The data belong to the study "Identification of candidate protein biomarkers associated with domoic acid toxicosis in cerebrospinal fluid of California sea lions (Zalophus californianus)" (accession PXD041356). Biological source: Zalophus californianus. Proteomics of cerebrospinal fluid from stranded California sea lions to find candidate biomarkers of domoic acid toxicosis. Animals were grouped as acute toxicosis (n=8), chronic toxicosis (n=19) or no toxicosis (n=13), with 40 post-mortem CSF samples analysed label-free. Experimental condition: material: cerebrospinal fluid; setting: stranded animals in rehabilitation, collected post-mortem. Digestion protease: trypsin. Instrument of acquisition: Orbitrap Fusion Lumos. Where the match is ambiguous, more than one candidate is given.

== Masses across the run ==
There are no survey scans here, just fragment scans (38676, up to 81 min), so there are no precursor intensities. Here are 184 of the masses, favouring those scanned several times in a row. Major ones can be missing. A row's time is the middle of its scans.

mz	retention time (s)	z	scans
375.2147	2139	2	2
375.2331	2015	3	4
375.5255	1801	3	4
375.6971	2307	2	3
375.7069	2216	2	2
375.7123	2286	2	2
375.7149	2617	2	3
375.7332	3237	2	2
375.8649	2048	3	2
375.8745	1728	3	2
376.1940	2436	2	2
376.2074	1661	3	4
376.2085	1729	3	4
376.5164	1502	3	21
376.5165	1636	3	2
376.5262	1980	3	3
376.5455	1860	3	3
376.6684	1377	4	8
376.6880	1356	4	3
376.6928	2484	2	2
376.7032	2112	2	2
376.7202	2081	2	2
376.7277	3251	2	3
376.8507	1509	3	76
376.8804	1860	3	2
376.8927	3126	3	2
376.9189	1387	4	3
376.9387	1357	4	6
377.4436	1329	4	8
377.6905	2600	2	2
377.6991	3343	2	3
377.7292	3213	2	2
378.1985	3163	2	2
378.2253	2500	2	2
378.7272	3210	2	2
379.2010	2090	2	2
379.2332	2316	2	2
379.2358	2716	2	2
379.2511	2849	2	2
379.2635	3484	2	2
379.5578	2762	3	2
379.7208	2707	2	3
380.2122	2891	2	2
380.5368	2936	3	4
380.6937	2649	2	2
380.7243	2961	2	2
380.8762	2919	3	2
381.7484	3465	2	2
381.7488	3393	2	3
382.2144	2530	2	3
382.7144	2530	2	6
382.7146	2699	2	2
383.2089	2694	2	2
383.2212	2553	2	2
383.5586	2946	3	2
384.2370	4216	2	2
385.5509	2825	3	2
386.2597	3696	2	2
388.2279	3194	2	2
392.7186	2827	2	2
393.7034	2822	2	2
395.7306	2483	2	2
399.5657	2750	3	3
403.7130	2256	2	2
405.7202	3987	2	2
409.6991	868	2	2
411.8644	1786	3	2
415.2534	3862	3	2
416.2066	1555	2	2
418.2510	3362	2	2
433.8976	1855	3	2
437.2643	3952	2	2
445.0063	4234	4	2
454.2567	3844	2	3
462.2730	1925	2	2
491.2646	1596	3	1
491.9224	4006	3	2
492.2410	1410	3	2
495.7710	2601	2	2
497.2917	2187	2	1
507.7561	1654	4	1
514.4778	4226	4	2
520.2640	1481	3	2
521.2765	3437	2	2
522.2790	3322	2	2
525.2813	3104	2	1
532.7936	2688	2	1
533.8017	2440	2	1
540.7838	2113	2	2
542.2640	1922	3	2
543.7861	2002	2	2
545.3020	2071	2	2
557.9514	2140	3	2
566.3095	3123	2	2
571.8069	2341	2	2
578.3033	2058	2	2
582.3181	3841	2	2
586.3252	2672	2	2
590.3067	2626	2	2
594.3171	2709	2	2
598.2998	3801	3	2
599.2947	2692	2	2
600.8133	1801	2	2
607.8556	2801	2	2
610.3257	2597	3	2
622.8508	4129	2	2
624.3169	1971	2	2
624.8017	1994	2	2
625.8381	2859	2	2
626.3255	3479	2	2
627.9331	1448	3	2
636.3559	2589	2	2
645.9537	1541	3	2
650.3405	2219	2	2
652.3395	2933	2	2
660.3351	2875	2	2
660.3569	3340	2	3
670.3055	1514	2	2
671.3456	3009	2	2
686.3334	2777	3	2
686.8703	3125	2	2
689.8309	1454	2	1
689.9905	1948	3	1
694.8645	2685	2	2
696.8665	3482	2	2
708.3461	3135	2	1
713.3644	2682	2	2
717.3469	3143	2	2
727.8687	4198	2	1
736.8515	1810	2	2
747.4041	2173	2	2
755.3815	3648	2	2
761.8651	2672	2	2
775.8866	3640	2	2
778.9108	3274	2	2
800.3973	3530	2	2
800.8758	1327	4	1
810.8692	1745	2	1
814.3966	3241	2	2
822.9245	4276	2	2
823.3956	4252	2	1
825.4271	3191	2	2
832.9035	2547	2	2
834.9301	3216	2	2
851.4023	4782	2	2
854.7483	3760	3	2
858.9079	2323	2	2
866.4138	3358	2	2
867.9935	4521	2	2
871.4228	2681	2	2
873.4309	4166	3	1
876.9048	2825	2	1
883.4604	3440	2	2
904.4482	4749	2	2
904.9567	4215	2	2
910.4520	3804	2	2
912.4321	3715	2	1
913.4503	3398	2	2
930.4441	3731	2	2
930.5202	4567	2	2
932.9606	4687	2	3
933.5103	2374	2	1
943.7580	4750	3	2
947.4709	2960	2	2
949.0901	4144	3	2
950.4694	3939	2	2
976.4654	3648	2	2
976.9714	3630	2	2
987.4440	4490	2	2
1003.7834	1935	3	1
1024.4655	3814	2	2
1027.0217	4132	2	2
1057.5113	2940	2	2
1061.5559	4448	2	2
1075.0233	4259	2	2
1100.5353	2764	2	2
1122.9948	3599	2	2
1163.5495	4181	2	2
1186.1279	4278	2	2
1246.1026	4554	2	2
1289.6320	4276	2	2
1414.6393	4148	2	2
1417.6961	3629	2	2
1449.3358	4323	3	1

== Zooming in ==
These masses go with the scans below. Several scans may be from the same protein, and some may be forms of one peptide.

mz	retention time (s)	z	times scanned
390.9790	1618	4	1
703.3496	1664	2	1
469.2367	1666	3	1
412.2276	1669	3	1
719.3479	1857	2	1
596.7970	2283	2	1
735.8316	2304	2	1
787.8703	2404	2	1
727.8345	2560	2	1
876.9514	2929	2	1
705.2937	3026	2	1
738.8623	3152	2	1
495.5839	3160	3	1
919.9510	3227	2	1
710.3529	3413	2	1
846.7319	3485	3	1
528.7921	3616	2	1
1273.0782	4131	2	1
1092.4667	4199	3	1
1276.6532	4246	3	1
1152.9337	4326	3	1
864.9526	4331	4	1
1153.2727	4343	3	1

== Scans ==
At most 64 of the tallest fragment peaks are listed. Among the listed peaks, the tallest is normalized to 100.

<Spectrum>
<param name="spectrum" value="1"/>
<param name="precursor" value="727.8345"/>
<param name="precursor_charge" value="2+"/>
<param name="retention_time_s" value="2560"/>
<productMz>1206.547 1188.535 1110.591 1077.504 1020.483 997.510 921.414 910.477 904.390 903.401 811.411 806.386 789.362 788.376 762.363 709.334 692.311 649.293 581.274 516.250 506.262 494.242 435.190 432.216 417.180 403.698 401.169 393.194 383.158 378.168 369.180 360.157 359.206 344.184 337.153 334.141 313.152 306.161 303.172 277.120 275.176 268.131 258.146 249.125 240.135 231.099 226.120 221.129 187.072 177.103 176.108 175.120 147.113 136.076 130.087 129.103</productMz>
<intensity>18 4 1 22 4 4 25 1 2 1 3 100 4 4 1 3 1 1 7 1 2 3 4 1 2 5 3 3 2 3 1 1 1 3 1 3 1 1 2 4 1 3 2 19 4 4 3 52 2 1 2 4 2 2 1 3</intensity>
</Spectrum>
Best match: TFEGVDPQSTSMR
Confidence: confident, 99%
Ions assigned: {"806.386": "y7", "221.129": "a2", "921.414": "y8", "1077.504": "y10", "249.125": "b2", "1206.547": "y11", "581.274": "y5", "403.698": "y7 2+", "175.120": "y1", "789.362": "y7-NH3", "277.120": "int FE", "1020.483": "y9", "435.190": "b4", "1188.535": "y11-H2O", "788.376": "y7-H2O", "226.120": "int PQ", "709.334": "y6", "378.168": "b3", "401.169": "int EGVD", "393.194": "y3", "334.141": "int FEG", "494.242": "y4", "187.072": "int EG", "904.390": "y8-NH3", "417.180": "b4-H2O", "360.157": "b3-H2O", "903.401": "y8-H2O", "313.152": "int PQS", "692.311": "y6-NH3", "306.161": "y2", "369.180": "int GVDP", "516.250": "b5-H2O"}

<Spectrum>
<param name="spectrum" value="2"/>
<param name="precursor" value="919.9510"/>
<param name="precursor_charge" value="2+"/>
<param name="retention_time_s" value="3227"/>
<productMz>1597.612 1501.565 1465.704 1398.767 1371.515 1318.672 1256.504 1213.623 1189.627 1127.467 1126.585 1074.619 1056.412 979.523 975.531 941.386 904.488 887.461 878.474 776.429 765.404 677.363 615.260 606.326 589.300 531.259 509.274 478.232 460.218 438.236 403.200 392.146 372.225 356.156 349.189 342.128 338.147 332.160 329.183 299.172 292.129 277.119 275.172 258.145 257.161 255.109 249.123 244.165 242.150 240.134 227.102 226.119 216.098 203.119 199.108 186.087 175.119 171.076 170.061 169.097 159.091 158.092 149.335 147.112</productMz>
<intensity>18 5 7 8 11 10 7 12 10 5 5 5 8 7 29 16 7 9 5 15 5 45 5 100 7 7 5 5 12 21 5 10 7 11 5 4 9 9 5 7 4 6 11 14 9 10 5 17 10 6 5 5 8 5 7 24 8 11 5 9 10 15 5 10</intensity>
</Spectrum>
Best match: NASTFEDVAQVAPAYQK
Confidence: confident, 99%
Ions assigned: {"606.326": "y5", "677.363": "y6", "975.531": "y9", "186.087": "b2", "438.236": "y3", "158.092": "a2", "776.429": "y7", "258.145": "y2-NH3", "460.218": "int PAYQ", "275.172": "y2", "356.156": "b4-H2O", "1318.672": "y12", "147.112": "y1", "255.109": "b3-H2O", "392.146": "int FED", "1189.627": "y11", "332.160": "int PAY", "257.161": "y2-H2O", "169.097": "int AP", "887.461": "y8-NH3", "589.300": "y5-NH3", "299.172": "int VAQ", "904.488": "y8", "277.119": "int FE", "240.134": "int APA", "249.123": "int TF", "509.274": "y4", "403.200": "int APAY", "292.129": "int YQ"}

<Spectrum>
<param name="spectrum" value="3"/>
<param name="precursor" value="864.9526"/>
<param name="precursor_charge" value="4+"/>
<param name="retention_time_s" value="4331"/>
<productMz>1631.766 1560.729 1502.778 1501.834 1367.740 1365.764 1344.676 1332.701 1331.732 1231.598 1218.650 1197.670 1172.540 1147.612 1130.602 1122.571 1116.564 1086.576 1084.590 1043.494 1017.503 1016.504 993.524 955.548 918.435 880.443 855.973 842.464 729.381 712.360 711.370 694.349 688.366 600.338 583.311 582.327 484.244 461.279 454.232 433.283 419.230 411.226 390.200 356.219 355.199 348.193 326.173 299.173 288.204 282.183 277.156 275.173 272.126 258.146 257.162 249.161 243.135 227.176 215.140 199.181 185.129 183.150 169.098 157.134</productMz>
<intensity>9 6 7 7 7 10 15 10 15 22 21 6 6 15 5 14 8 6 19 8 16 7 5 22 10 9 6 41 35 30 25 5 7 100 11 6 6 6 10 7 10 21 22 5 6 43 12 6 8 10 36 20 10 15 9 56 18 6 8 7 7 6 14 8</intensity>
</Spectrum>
Best match: YIAIASTTVETTEPEKEVEPALELLEPIDQK
Confidence: fairly confident, 90%
Ions assigned: {"600.338": "y5", "249.161": "a2", "348.193": "b3", "842.464": "y7", "277.156": "b2", "729.381": "y6", "712.360": "y6-NH3", "711.370": "y6-H2O", "390.200": "y3", "955.548": "y8", "411.226": "int EPAL", "275.173": "y2", "1084.590": "y9", "243.135": "int LE", "258.146": "y2-NH3", "169.098": "int PA", "326.173": "int VEP", "583.311": "y5-NH3", "454.232": "int PIDQ", "282.183": "int PAL", "1365.764": "y12", "257.162": "y2-H2O", "215.140": "int LE-CO", "157.134": "int IA-CO", "185.129": "int IA", "433.283": "a4", "199.181": "int LL-CO", "461.279": "b4", "1197.670": "y10", "484.244": "int EPEK", "227.176": "int LL", "355.199": "int PEK", "582.327": "y5-H2O", "356.219": "int LEL"}

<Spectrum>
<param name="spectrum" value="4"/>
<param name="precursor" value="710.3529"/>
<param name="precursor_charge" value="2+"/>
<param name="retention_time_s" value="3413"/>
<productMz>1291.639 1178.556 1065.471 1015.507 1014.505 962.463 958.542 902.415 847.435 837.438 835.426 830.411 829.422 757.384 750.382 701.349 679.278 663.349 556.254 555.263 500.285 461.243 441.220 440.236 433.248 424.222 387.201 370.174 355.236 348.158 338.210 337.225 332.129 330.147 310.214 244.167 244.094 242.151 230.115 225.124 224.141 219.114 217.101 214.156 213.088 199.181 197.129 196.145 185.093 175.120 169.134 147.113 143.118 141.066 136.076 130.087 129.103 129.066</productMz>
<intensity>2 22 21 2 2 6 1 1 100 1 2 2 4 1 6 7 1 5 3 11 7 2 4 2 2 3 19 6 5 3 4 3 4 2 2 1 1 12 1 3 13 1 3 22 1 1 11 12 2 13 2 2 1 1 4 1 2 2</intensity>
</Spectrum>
Best match: QLICDPSYIPDR
Confidence: confident, 99%
Ions assigned: {"847.435": "y7", "1178.556": "y10", "214.156": "a2", "1065.471": "y9", "387.201": "y3", "175.120": "y1", "224.141": "b2-H2O", "242.151": "b2", "555.263": "b5-H2O", "701.349": "parent-H2O 2+", "500.285": "y4", "750.382": "y6", "370.174": "y3-NH3", "962.463": "y8", "663.349": "y5", "355.236": "b3", "136.076": "imm. Y", "338.210": "b3-NH3", "829.422": "y7-H2O", "441.220": "b4-NH3", "332.129": "int ICD", "217.101": "int IC", "424.222": "y7 2+", "348.158": "int PSY", "225.124": "b2-NH3", "337.225": "b3-H2O", "830.411": "y7-NH3", "440.236": "b4-H2O", "1291.639": "y11", "330.147": "int PSY-H2O", "185.093": "int PS", "461.243": "int PSYI", "902.415": "b8-H2O", "213.088": "int DP"}

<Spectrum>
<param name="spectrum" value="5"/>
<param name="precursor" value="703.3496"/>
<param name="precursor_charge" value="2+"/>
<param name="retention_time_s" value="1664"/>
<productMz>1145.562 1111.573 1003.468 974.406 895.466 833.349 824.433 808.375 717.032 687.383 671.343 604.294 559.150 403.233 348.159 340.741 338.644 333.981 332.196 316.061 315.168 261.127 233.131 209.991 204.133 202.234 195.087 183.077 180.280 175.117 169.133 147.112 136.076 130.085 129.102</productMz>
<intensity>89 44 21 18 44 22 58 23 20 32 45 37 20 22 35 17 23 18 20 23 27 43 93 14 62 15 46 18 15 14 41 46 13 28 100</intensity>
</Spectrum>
Best match: M[Oxidation]ISYAHNVAAQGK
Confidence: confident, 99%
Ions assigned: {"129.102": "y1-H2O", "233.131": "a2", "1145.562": "y11", "204.133": "y2", "824.433": "y8", "147.112": "y1", "671.343": "parent-CH4SO 2+", "895.466": "y9", "261.127": "b2", "348.159": "b3", "687.383": "y7", "130.085": "y1-NH3", "315.168": "y3-NH3", "833.349": "b7", "403.233": "y4", "1003.468": "b9", "332.196": "y3", "136.076": "imm. Y"}

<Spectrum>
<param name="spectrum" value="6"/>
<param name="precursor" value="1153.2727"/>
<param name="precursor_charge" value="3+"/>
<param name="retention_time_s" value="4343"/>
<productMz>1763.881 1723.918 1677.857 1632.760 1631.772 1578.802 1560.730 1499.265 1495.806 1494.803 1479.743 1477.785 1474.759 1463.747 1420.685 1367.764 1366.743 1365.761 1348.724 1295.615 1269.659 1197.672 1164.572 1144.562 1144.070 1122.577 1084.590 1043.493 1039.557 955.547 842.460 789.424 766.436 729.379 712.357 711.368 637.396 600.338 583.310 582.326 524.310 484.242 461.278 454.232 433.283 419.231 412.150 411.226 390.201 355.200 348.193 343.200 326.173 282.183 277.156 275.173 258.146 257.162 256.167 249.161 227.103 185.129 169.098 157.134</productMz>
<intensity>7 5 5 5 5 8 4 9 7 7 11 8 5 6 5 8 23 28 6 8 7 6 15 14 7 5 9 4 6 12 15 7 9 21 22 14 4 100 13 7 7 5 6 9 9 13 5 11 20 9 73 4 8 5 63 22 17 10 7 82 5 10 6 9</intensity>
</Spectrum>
Best match: YIAIASTTVETTEPEKEVEPALELLEPIDQK as its M+1 isotope
Confidence: fairly confident, 90%
Ions assigned: {"600.338": "y5", "249.161": "a2", "348.193": "b3", "277.156": "b2", "1365.761": "y12", "712.357": "y6-NH3", "275.173": "y2", "729.379": "y6", "390.201": "y3", "258.146": "y2-NH3", "842.460": "y7", "711.368": "y6-H2O", "583.310": "y5-NH3", "955.547": "y8", "411.226": "int EPAL", "257.162": "y2-H2O", "185.129": "int IA", "355.200": "int PEK", "454.232": "int PIDQ", "157.134": "int IA-CO", "1084.590": "y9", "433.283": "a4", "326.173": "int VEP", "1477.785": "b27 2+", "1495.806": "y13 13C", "256.167": "int AIA", "524.310": "int PALEL", "582.326": "y5-H2O", "1494.803": "y13", "169.098": "int PA", "1197.672": "y10", "461.278": "b4", "1348.724": "y12-NH3", "282.183": "int PAL", "484.242": "int EPEK", "227.103": "int EP", "637.396": "int PALELL", "343.200": "int AIAS"}

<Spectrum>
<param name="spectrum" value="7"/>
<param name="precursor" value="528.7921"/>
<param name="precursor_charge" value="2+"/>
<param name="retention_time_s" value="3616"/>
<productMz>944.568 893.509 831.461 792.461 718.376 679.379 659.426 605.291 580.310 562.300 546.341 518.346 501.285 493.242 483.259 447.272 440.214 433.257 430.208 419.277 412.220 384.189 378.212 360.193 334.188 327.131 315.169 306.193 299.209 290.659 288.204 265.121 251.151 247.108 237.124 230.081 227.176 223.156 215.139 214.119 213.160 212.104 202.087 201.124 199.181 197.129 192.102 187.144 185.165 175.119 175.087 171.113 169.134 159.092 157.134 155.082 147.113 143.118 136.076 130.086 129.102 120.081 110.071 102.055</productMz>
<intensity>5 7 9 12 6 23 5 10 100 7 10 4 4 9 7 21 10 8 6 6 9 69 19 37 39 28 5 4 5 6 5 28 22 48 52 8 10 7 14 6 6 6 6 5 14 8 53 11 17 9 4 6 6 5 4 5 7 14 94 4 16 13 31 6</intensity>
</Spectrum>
Best match: YTLVPVHLD
Confidence: confident, 99%
Ions assigned: {"580.310": "y5", "136.076": "imm. Y", "384.189": "y3", "237.124": "a2", "247.108": "b2-H2O", "334.188": "int PVH", "360.193": "b3-H2O", "110.071": "imm. H", "265.121": "b2", "679.379": "y6", "251.151": "int HL", "447.272": "int PVHL", "185.165": "int LV-CO", "215.139": "int TL", "792.461": "y7", "187.144": "int TL-CO", "197.129": "int VP", "433.257": "int VPVH", "483.259": "y4", "893.509": "y8", "223.156": "int HL-CO", "562.300": "y5-H2O", "213.160": "int LV", "169.134": "int VP-CO", "290.659": "y5 2+"}

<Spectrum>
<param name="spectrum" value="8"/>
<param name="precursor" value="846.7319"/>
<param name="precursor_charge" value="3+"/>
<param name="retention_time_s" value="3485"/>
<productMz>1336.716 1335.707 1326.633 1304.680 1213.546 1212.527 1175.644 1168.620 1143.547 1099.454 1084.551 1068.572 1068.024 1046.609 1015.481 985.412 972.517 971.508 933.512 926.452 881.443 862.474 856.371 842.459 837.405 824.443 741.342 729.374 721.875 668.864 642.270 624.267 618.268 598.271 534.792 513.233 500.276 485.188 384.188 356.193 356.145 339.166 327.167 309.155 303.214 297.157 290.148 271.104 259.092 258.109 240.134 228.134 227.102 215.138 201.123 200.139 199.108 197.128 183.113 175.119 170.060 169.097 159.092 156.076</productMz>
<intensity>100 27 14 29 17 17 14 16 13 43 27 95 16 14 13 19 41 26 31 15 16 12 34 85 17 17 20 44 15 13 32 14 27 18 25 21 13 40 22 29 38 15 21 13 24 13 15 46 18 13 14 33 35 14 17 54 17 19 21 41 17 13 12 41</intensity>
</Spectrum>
Best match: not identified

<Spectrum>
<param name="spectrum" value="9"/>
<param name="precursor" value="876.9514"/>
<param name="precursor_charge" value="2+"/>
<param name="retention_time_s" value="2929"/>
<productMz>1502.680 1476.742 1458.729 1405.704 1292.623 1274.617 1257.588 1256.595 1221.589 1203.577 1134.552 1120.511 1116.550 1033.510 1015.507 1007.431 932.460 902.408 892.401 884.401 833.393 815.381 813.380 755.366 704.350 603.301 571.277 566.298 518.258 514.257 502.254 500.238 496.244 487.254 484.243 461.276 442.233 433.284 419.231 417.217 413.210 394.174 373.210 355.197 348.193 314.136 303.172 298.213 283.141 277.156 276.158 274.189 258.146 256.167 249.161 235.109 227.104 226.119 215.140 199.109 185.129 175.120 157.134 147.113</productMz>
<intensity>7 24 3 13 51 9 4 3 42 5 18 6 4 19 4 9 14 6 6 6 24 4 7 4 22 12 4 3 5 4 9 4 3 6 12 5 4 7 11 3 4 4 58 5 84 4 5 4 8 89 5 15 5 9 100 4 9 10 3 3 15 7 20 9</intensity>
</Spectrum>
Compared with scan 3, the neutral mass is about 1703.89 Da lighter. Recurring here: that scan's b2, b3 and b4.
Best match: YIAIASTTVETTEPEK
Confidence: confident, 99%
Ions assigned: {"249.161": "a2", "277.156": "b2", "348.193": "b3", "373.210": "y3", "1292.623": "y12", "1221.589": "y11", "833.393": "y7", "1476.742": "y14", "704.350": "y6", "157.134": "int IA-CO", "1033.510": "y9", "1134.552": "y10", "185.129": "int IA", "932.460": "y8", "1405.704": "y13", "484.243": "y4-H2O", "603.301": "y5", "256.167": "int AIA", "227.104": "int EP", "1274.617": "y12-H2O", "147.113": "y1", "502.254": "y4", "433.284": "a4", "276.158": "y2", "355.197": "y3-H2O", "461.276": "b4", "258.146": "y2-H2O", "1203.577": "y11-H2O", "1116.550": "y10-H2O", "815.381": "y7-H2O", "1015.507": "y9-H2O", "298.213": "int IAI", "199.109": "int EP-CO", "1458.729": "y14-H2O"}

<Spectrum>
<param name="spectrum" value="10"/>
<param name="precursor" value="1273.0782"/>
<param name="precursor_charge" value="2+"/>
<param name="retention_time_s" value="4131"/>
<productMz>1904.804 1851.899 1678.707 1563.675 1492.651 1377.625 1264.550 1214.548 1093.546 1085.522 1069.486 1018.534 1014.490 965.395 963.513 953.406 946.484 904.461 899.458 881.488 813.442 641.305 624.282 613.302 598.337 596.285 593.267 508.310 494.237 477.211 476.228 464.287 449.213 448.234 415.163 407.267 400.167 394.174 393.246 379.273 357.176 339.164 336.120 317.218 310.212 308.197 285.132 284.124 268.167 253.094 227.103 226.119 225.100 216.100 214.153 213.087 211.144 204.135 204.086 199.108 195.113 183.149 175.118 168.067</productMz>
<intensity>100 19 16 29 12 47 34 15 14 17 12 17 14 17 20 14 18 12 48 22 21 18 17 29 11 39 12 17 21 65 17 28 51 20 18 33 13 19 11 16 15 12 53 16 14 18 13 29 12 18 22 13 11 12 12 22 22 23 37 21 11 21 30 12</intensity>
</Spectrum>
Best match: QIDHFPEDADYEADTAEYFLR
Confidence: fairly confident, 90%
Ions assigned: {"1904.804": "y16", "477.211": "b4-NH3", "899.458": "y7", "1377.625": "y11", "1264.550": "parent-NH3 2+", "175.118": "y1", "1563.675": "y13", "613.302": "a5", "494.237": "b4", "641.305": "b5", "1085.522": "y9", "624.282": "b5-NH3", "476.228": "b4-H2O", "965.395": "b8-NH3", "1678.707": "y14", "1214.548": "y10", "357.176": "b3", "1014.490": "y8", "1492.651": "y12", "339.164": "b3-H2O", "214.153": "a2", "598.337": "y4"}

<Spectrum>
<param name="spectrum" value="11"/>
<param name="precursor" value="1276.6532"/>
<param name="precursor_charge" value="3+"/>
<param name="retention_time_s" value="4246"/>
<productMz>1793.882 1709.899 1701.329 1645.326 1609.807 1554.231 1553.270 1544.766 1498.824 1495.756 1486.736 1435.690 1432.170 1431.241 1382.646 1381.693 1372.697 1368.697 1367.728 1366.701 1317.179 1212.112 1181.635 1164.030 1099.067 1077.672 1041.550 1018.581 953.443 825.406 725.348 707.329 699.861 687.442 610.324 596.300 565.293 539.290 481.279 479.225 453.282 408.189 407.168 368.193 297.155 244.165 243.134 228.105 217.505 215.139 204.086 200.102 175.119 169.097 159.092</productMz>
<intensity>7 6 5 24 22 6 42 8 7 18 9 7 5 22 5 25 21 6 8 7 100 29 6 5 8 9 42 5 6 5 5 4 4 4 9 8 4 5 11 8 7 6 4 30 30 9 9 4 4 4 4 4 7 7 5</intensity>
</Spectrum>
Best match: IEPAQAIDEVEPLPEDYYTRPVNLTEVTTLQQR
Confidence: fairly confident, 90%
Ions assigned: {"1317.179": "y22 2+", "1553.270": "y26 2+", "1041.550": "y17 2+", "297.155": "int PAQ", "368.193": "int PAQA", "1212.112": "y20 2+", "1381.693": "y23 2+", "1645.326": "y28 2+", "1431.241": "y24 2+", "1609.807": "y27 2+", "1372.697": "y23-H2O 2+", "1495.756": "y25 2+", "481.279": "int PAQAI", "610.324": "b6", "1486.736": "y25-H2O 2+", "243.134": "b2", "1544.766": "y26-NH3 2+", "596.300": "int PAQAID", "1099.067": "y18 2+", "169.097": "int PA", "1498.824": "y13", "175.119": "y1", "539.290": "b5", "215.139": "a2", "200.102": "int AQ"}

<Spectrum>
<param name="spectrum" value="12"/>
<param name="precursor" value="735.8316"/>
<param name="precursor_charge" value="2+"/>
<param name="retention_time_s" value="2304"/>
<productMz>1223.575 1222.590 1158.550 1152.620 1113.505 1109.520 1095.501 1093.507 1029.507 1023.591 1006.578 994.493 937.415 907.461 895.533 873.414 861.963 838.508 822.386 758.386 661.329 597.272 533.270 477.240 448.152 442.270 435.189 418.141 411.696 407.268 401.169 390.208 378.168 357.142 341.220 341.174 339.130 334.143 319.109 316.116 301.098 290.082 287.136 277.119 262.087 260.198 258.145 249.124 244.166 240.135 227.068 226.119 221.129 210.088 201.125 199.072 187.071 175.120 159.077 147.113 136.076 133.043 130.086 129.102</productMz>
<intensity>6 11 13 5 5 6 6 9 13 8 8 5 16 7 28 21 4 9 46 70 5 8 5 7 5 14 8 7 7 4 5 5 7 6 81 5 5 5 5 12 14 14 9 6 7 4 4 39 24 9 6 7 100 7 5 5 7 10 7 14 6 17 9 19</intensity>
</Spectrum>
Against scan 1, this peptide measures about 15.99 Da heavier. Shared peaks include that scan's b2, b3, b4 and y1. Moved by the same mass, divided by the ion's charge: scan 1's y5 to 597.272, y7 to 822.386, y7 2+ to 411.696, y8 to 937.415, y10 to 1093.507.
Best match: TFEGVDPQSTSM[Oxidation]R
Confidence: confident, 99%
Ions assigned: {"221.129": "a2", "758.386": "y7-CH4SO", "822.386": "y7", "249.124": "b2", "873.414": "y8-CH4SO", "937.415": "y8", "1029.507": "y10-CH4SO", "1158.550": "y11-CH4SO", "175.120": "y1", "1093.507": "y10", "597.272": "y5", "435.189": "b4", "411.696": "y7 2+", "378.168": "b3", "533.270": "y5-CH4SO", "401.169": "int EGVD", "334.143": "int FEG", "661.329": "y6-CH4SO"}
Further peaks fit a co-eluting peptide: GTC[Carbamidomethyl]EQGPSIVTPPK, charge 2, m/z 735.87; its peaks: y1 147.113, b2 159.077, y2 244.166, b3 319.109, y3 341.220, y4 442.270, b4 448.152, y8 838.508, y9 895.533, y10 1023.591

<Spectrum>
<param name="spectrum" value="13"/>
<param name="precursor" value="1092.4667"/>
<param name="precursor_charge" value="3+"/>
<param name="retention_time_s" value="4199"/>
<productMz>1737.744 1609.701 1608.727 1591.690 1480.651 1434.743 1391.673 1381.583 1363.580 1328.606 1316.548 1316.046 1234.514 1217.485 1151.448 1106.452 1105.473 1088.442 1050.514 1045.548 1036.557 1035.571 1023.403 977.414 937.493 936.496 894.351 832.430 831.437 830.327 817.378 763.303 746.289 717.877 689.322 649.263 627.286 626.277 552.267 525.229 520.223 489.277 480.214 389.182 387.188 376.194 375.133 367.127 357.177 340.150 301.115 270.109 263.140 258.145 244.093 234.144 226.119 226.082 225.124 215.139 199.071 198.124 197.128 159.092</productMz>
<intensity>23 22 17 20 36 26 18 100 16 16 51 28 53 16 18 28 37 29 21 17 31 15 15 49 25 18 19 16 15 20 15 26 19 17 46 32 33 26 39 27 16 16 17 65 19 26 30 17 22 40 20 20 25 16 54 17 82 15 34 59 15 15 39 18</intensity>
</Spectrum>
Best match: ELDQGTPQYMENMEQVFEQC[Carbamidomethyl]QHFEEK as its M+1 isotope
Confidence: leaning, 80%
Could also be: ELDQGTPQYMEN[Deamidated]MEQVFEQC[Carbamidomethyl]QHFEEK, doubtful, 5%; anything else, doubtful, 15%
The extra dalton could be deamidation or an isotope peak.
Ions assigned (best match): {"1381.583": "y10", "226.119": "int PQ", "389.182": "int PQY", "215.139": "a2", "244.093": "int DQ", "1234.514": "y9", "1316.548": "y20 2+ 13C", "977.414": "y7", "689.322": "y5", "340.150": "b3-H2O", "552.267": "y4", "1105.473": "y8", "1480.651": "y11", "225.124": "b2-H2O", "627.286": "b6-H2O 13C", "649.263": "int PQYME", "375.133": "int MEN", "1088.442": "y8-NH3", "1316.046": "y20 2+", "525.229": "b5-H2O", "626.277": "b6-H2O", "763.303": "int PQYMEN", "1737.744": "y13", "357.177": "int LDQ", "1591.690": "y12-NH3", "301.115": "int DQG", "387.188": "y3-H2O", "1608.727": "y12", "520.223": "int PQYM", "258.145": "y2-H2O", "1363.580": "y10-H2O", "1217.485": "y9-NH3", "817.378": "y6", "198.124": "int PQ-CO"}

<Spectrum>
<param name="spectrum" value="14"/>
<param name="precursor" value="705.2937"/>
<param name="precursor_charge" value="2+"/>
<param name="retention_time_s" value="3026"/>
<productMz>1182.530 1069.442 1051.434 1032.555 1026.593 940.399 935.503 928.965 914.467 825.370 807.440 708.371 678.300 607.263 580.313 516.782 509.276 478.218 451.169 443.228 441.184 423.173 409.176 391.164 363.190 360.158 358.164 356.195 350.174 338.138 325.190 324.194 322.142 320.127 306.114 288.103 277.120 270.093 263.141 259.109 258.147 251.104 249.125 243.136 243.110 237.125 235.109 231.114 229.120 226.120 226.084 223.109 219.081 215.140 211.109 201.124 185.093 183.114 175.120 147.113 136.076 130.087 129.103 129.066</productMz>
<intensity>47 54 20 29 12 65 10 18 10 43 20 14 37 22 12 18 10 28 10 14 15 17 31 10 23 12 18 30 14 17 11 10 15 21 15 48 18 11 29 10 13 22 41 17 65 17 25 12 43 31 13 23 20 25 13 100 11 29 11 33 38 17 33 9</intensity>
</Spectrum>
Best match: LEDEDEQGWC[Carbamidomethyl]K as its M+1 isotope
Confidence: doubtful, 35%
Could also be: anything else, leaning, 65%
Ions assigned: {"678.300": "y5", "147.113": "y1", "129.103": "y1-H2O", "215.140": "a2", "1051.434": "y8", "358.164": "b3", "130.087": "y1-NH3", "243.136": "b2"}

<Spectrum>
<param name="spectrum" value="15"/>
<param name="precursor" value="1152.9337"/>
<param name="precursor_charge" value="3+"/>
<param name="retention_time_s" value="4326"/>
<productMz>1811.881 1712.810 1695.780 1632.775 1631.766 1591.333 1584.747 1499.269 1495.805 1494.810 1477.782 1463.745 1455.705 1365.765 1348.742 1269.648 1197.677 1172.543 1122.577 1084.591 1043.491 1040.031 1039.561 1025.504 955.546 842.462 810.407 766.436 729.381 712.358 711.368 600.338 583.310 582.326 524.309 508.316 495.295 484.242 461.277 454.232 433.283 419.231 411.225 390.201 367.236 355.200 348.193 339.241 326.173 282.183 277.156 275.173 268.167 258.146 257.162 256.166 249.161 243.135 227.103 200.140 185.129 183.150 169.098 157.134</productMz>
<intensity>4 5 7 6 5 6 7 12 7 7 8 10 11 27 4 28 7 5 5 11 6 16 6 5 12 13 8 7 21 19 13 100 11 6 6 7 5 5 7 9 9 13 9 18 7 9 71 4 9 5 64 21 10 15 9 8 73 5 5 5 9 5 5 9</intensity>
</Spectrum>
The same neutral mass as scan 3, in a different charge state and at about the same time. Recurring here: scan 3's y3, y5, y6, y7, y8, y9, y10 and y12.
Best match: YIAIASTTVETTEPEKEVEPALELLEPIDQK
Confidence: fairly confident, 90%
Ions assigned: {"600.338": "y5", "249.161": "a2", "348.193": "b3", "277.156": "b2", "1365.765": "y12", "729.381": "y6", "275.173": "y2", "712.358": "y6-NH3", "390.201": "y3", "258.146": "y2-NH3", "711.368": "y6-H2O", "842.462": "y7", "955.546": "y8", "583.310": "y5-NH3", "1084.591": "y9", "257.162": "y2-H2O", "185.129": "int IA", "326.173": "int VEP", "411.225": "int EPAL", "454.232": "int PIDQ", "157.134": "int IA-CO", "433.283": "a4", "355.200": "int PEK", "256.166": "int AIA", "1495.805": "y13 13C", "1494.810": "y13", "461.277": "b4", "1197.677": "y10", "524.309": "int PALEL", "582.326": "y5-H2O", "282.183": "int PAL", "484.242": "int EPEK", "227.103": "int EP", "243.135": "int LE", "169.098": "int PA", "1348.742": "y12-NH3"}

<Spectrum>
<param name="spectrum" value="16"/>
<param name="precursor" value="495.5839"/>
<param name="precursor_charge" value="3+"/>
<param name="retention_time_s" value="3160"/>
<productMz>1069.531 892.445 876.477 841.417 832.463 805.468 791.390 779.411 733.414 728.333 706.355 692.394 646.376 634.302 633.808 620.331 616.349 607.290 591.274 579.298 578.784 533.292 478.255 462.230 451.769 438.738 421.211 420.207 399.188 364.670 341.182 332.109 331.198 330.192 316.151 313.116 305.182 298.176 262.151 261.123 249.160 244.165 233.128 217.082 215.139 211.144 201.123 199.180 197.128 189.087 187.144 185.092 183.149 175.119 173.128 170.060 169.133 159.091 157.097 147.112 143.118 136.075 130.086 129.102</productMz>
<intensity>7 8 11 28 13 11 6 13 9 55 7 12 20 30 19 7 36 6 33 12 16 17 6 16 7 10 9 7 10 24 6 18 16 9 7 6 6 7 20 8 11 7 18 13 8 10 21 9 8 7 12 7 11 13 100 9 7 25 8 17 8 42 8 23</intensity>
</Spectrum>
Best match: SLQSDILHEAESR
Confidence: confident, 99%
Ions assigned: {"173.128": "a2", "728.333": "y6", "591.274": "y5", "634.302": "y11-NH3 2+", "841.417": "y7", "364.670": "y6 2+", "201.123": "b2", "262.151": "y2", "633.808": "y11-H2O 2+", "462.230": "y4", "578.784": "y10 2+", "175.119": "y1", "217.082": "int ES", "399.188": "b4-NH3", "421.211": "y7 2+", "189.087": "int ES-CO", "316.151": "int SDI", "1069.531": "y9"}

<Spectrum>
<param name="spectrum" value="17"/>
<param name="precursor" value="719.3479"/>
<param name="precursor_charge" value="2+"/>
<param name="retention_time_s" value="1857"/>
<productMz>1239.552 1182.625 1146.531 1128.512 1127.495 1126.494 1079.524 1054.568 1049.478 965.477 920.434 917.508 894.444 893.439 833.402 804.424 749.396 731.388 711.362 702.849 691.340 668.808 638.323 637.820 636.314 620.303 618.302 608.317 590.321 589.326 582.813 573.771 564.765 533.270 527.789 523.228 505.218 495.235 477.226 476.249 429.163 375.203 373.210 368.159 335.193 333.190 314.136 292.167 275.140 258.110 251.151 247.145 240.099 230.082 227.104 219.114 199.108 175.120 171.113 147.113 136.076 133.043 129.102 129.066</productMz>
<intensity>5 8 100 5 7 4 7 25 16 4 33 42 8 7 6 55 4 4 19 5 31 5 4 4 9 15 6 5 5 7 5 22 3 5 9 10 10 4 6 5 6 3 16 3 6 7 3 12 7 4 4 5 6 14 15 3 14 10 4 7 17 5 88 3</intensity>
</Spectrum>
Best match: YKPESDELTAER
Confidence: confident, 99%
Ions assigned: {"1146.531": "y10", "920.434": "y8", "573.771": "y10 2+", "136.076": "imm. Y", "1049.478": "y9", "292.167": "b2", "175.120": "y1", "589.326": "y5", "275.140": "b2-NH3", "833.402": "y7", "429.163": "int PESD", "1128.512": "y10-H2O", "476.249": "y4", "638.323": "y11 2+ 13C", "637.820": "y11 2+", "375.203": "y3", "314.136": "int PES", "564.765": "y10-H2O 2+"}

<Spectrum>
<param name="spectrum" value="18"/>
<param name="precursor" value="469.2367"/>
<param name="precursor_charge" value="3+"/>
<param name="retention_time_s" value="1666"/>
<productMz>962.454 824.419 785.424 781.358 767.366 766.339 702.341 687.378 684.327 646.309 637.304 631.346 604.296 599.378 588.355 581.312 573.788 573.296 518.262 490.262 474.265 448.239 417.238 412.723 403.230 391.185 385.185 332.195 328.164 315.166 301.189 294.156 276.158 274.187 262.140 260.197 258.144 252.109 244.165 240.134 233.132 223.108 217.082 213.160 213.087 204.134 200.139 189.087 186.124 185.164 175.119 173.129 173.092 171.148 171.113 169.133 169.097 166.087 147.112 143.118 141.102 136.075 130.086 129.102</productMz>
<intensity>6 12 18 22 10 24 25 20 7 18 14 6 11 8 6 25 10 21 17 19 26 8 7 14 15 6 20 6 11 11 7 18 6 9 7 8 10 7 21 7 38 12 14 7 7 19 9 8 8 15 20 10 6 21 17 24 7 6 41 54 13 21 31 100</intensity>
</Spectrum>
The same neutral mass as scan 5, in a different charge state and at about the same time. Shared peaks include that scan's y1, y2, y3, y4 and y7.
Best match: M[Oxidation]ISYAHNVAAQGK
Confidence: confident, 99%
Ions assigned: {"129.102": "y1-H2O", "147.112": "y1", "233.132": "a2", "130.086": "y1-NH3", "474.265": "y5", "573.296": "y11 2+", "136.075": "imm. Y", "687.378": "y7", "204.134": "y2", "518.262": "b5-CH4SO", "403.230": "y4", "412.723": "y8 2+", "315.166": "y3-NH3", "448.239": "y9 2+", "186.124": "y2-H2O", "332.195": "y3"}

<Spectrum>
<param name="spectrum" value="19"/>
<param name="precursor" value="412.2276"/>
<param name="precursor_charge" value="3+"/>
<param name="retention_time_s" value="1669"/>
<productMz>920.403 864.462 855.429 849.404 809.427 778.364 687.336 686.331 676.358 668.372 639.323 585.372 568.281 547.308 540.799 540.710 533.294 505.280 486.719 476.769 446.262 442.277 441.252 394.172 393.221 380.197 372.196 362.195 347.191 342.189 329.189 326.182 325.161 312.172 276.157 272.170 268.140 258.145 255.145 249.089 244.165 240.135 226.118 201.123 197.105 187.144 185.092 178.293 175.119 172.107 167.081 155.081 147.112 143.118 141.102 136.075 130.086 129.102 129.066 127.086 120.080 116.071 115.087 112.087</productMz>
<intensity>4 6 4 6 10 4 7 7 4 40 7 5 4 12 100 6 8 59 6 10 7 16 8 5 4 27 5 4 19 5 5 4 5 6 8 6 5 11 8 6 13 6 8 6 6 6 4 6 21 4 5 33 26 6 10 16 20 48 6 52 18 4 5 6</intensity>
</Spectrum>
Best match: GPAGAGRPELGPR
Confidence: confident, 99%
Ions assigned: {"540.799": "y11 2+", "505.280": "y10 2+", "127.086": "a2", "668.372": "y6", "155.081": "b2", "175.119": "y1", "442.277": "y4", "476.769": "y9 2+", "441.252": "y8 2+", "255.145": "y2-NH3", "226.118": "b3", "129.066": "int AG", "864.462": "y8-NH3", "272.170": "y2", "112.087": "imm. R-NH3", "342.189": "int GAGR", "329.189": "y3", "393.221": "y12 3+"}

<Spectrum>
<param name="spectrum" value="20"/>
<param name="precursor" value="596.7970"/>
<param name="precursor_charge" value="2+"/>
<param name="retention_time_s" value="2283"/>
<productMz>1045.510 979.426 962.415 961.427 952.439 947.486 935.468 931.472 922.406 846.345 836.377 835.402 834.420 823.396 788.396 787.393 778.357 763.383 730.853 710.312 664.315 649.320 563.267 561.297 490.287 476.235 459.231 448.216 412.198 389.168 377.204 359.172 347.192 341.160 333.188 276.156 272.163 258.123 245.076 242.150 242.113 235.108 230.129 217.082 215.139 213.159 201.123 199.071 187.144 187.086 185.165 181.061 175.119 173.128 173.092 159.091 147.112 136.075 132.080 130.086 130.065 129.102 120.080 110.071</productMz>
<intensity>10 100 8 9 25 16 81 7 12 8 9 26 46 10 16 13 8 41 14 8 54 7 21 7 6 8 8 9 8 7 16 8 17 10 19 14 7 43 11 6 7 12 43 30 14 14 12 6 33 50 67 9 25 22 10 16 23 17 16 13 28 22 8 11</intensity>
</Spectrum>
Best match: AWTAVTSEAEK
Confidence: confident, 99%
Ions assigned: {"935.468": "y9", "664.315": "y6", "834.420": "y8", "230.129": "a2", "258.123": "b2", "763.383": "y7", "147.112": "y1", "129.102": "y1-H2O", "563.267": "y5", "347.192": "y3", "159.091": "imm. W", "276.156": "y2", "130.086": "y1-NH3", "341.160": "b3-H2O", "412.198": "b4-H2O", "459.231": "y9-H2O 2+", "359.172": "b3", "476.235": "y4", "389.168": "int TSEA"}

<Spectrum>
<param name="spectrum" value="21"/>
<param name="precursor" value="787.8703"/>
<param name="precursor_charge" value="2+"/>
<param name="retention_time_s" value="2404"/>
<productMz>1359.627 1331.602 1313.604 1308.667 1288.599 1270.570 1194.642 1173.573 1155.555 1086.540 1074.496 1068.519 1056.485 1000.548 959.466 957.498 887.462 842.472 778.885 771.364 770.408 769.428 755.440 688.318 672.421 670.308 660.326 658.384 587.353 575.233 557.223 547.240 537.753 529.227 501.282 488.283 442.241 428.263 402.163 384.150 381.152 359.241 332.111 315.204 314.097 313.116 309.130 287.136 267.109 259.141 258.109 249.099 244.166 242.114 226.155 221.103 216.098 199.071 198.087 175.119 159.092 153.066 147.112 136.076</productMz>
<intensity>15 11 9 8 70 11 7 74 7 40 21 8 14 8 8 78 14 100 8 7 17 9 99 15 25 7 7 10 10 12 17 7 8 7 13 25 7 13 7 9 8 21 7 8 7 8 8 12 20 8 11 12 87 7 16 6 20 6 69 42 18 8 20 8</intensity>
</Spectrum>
Best match: GSAADSEDSPAVEAIR
Confidence: confident, 99%
Ions assigned: {"842.472": "y8", "755.440": "y7", "957.498": "y9", "1173.573": "y11", "1288.599": "y12", "198.087": "b3-H2O", "175.119": "y1", "1086.540": "y10", "488.283": "y4", "359.241": "y3", "216.098": "b3", "1359.627": "y13", "287.136": "b4", "258.109": "int AAD", "587.353": "y5", "658.384": "y6", "384.150": "b5-H2O", "259.141": "a4", "1155.555": "y11-H2O", "314.097": "int DSE-H2O", "332.111": "int DSE", "402.163": "b5"}

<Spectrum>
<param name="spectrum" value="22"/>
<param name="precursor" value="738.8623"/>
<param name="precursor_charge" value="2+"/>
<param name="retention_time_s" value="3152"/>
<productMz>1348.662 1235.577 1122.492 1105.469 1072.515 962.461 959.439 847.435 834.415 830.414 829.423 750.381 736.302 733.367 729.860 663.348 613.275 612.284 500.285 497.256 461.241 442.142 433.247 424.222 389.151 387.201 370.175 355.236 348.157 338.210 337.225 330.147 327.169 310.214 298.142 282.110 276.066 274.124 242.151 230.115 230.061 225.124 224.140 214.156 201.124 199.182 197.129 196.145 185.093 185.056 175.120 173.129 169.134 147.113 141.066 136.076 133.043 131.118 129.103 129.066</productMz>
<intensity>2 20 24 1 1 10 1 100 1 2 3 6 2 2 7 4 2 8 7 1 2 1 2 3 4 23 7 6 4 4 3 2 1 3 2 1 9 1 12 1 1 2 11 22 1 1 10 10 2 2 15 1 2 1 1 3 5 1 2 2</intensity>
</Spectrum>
Relative to scan 4, this peptide measures about 57.02 Da heavier. Shared peaks include that scan's y1, y3, y4, y5, y6, y7, y7 2+ and y8. Moved by the same mass: scan 4's y9 to 1122.492, y10 to 1235.577, y11 to 1348.662.
Best match: QLIC[Carbamidomethyl]DPSYIPDR
Confidence: confident, 99%
Ions assigned: {"847.435": "y7", "1122.492": "y9", "387.201": "y3", "214.156": "a2", "1235.577": "y10", "175.120": "y1", "242.151": "b2", "224.140": "b2-H2O", "962.461": "y8", "276.066": "int C[Carbamidomethyl]D", "612.284": "b5-H2O", "729.860": "parent-H2O 2+", "370.175": "y3-NH3", "500.285": "y4", "355.236": "b3", "750.381": "y6", "133.043": "imm. C(cam)", "663.348": "y5", "348.157": "int PSY", "389.151": "int IC[Carbamidomethyl]D", "338.210": "b3-NH3", "337.225": "b3-H2O", "829.423": "y7-H2O", "136.076": "imm. Y", "424.222": "y7 2+", "225.124": "b2-NH3", "461.241": "int PSYI", "830.414": "y7-NH3", "330.147": "int PSY-H2O", "1348.662": "y11", "185.093": "int PS", "274.124": "int IC[Carbamidomethyl]", "959.439": "b8-H2O", "497.256": "b4-H2O", "1105.469": "y9-NH3", "1072.515": "b9-H2O"}

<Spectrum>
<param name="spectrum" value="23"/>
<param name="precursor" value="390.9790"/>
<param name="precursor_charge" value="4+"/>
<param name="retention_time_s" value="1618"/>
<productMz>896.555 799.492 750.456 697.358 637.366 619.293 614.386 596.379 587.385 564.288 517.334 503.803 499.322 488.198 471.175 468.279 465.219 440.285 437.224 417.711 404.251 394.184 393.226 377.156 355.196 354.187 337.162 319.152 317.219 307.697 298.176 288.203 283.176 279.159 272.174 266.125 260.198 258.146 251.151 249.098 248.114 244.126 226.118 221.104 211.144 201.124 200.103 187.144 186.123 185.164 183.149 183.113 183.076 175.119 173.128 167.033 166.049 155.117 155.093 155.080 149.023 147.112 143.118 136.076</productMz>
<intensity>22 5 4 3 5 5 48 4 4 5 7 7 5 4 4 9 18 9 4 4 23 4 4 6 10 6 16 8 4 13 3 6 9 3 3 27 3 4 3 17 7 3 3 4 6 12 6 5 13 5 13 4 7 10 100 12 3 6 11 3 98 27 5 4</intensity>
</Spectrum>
Best match: TVAQHQPGKPLSGIK
Confidence: confident, 99%
Ions assigned: {"173.128": "a2", "614.386": "y6", "147.112": "y1", "404.251": "y4", "896.555": "y9", "465.219": "int AQHQ", "337.162": "int AQH", "307.697": "y6 2+", "201.124": "b2", "355.196": "int PLSG", "468.279": "int PLSGI", "283.176": "int PGK", "517.334": "y5", "503.803": "y10-H2O 2+", "499.322": "y5-H2O", "317.219": "y3", "183.113": "b2-H2O", "258.146": "int LSG", "394.184": "int QHQ", "596.379": "y6-H2O", "298.176": "int PLS", "260.198": "y2"}

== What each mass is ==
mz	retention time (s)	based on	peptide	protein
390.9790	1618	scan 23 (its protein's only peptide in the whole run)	TVAQHQPGKPLSGIK	COQ3 (rests on one peptide)
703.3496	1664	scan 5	M[Oxidation]ISYAHNVAAQGK	GDI1
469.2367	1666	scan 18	M[Oxidation]ISYAHNVAAQGK	GDI1
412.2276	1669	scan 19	GPAGAGRPELGPR	ECHDC3
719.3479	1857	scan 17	YKPESDELTAER	P4HB
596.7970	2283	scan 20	AWTAVTSEAEK	PACSIN2
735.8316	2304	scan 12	TFEGVDPQSTSM[Oxidation]R	GDI1
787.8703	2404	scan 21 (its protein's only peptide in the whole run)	GSAADSEDSPAVEAIR	ALAD (rests on one peptide)
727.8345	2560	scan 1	TFEGVDPQSTSMR	GDI1
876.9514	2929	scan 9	YIAIASTTVETTEPEK	GDI1
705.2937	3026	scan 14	LEDEDEQGWC[Carbamidomethyl]K as its M+1 isotope (only a guess)	PACSIN2, if the peptide is right
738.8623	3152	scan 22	QLIC[Carbamidomethyl]DPSYIPDR	GDI1
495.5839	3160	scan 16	SLQSDILHEAESR	ECHDC3
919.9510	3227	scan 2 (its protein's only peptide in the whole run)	NASTFEDVAQVAPAYQK	CTTN (rests on one peptide)
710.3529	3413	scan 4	QLICDPSYIPDR	GDI1
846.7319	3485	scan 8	unlabelled	-
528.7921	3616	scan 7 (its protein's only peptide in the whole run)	YTLVPVHLD	Ribonuclease K6-like (A0A6P9FET6) (rests on one peptide)
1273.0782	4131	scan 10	QIDHFPEDADYEADTAEYFLR	CACNG2
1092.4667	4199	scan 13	ELDQGTPQYMENMEQVFEQC[Carbamidomethyl]QHFEEK as its M+1 isotope (uncertain)	PACSIN2
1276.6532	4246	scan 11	IEPAQAIDEVEPLPEDYYTRPVNLTEVTTLQQR	DCTN4
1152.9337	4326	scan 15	YIAIASTTVETTEPEKEVEPALELLEPIDQK	GDI1
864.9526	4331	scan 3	YIAIASTTVETTEPEKEVEPALELLEPIDQK	GDI1
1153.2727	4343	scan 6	YIAIASTTVETTEPEKEVEPALELLEPIDQK as its M+1 isotope	GDI1

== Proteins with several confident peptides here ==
- Scans 1, 3, 4, 5, 6, 9, 12, 15, 18 and 22: 5 peptides of Rab GDP dissociation inhibitor (GDI1, A0A6J2ECI9). These scans cover residues 157-169, 279-290 and 336-379 of its 447 residues.
- Scans 13 and 20: 2 peptides of Protein kinase C and casein kinase substrate in neurons protein 2 isoform X1 (PACSIN2, A0A6J2D3Y2). These scans cover residues 82-92 and 214-239 of its 488 residues. Scan 14 may belong here too.
- Scans 16 and 19: 2 peptides of Enoyl-CoA hydratase domain-containing protein 3, mitochondrial (ECHDC3, A0A6P9FLX3). These scans cover residues 33-45 and 76-88 of its 299 residues.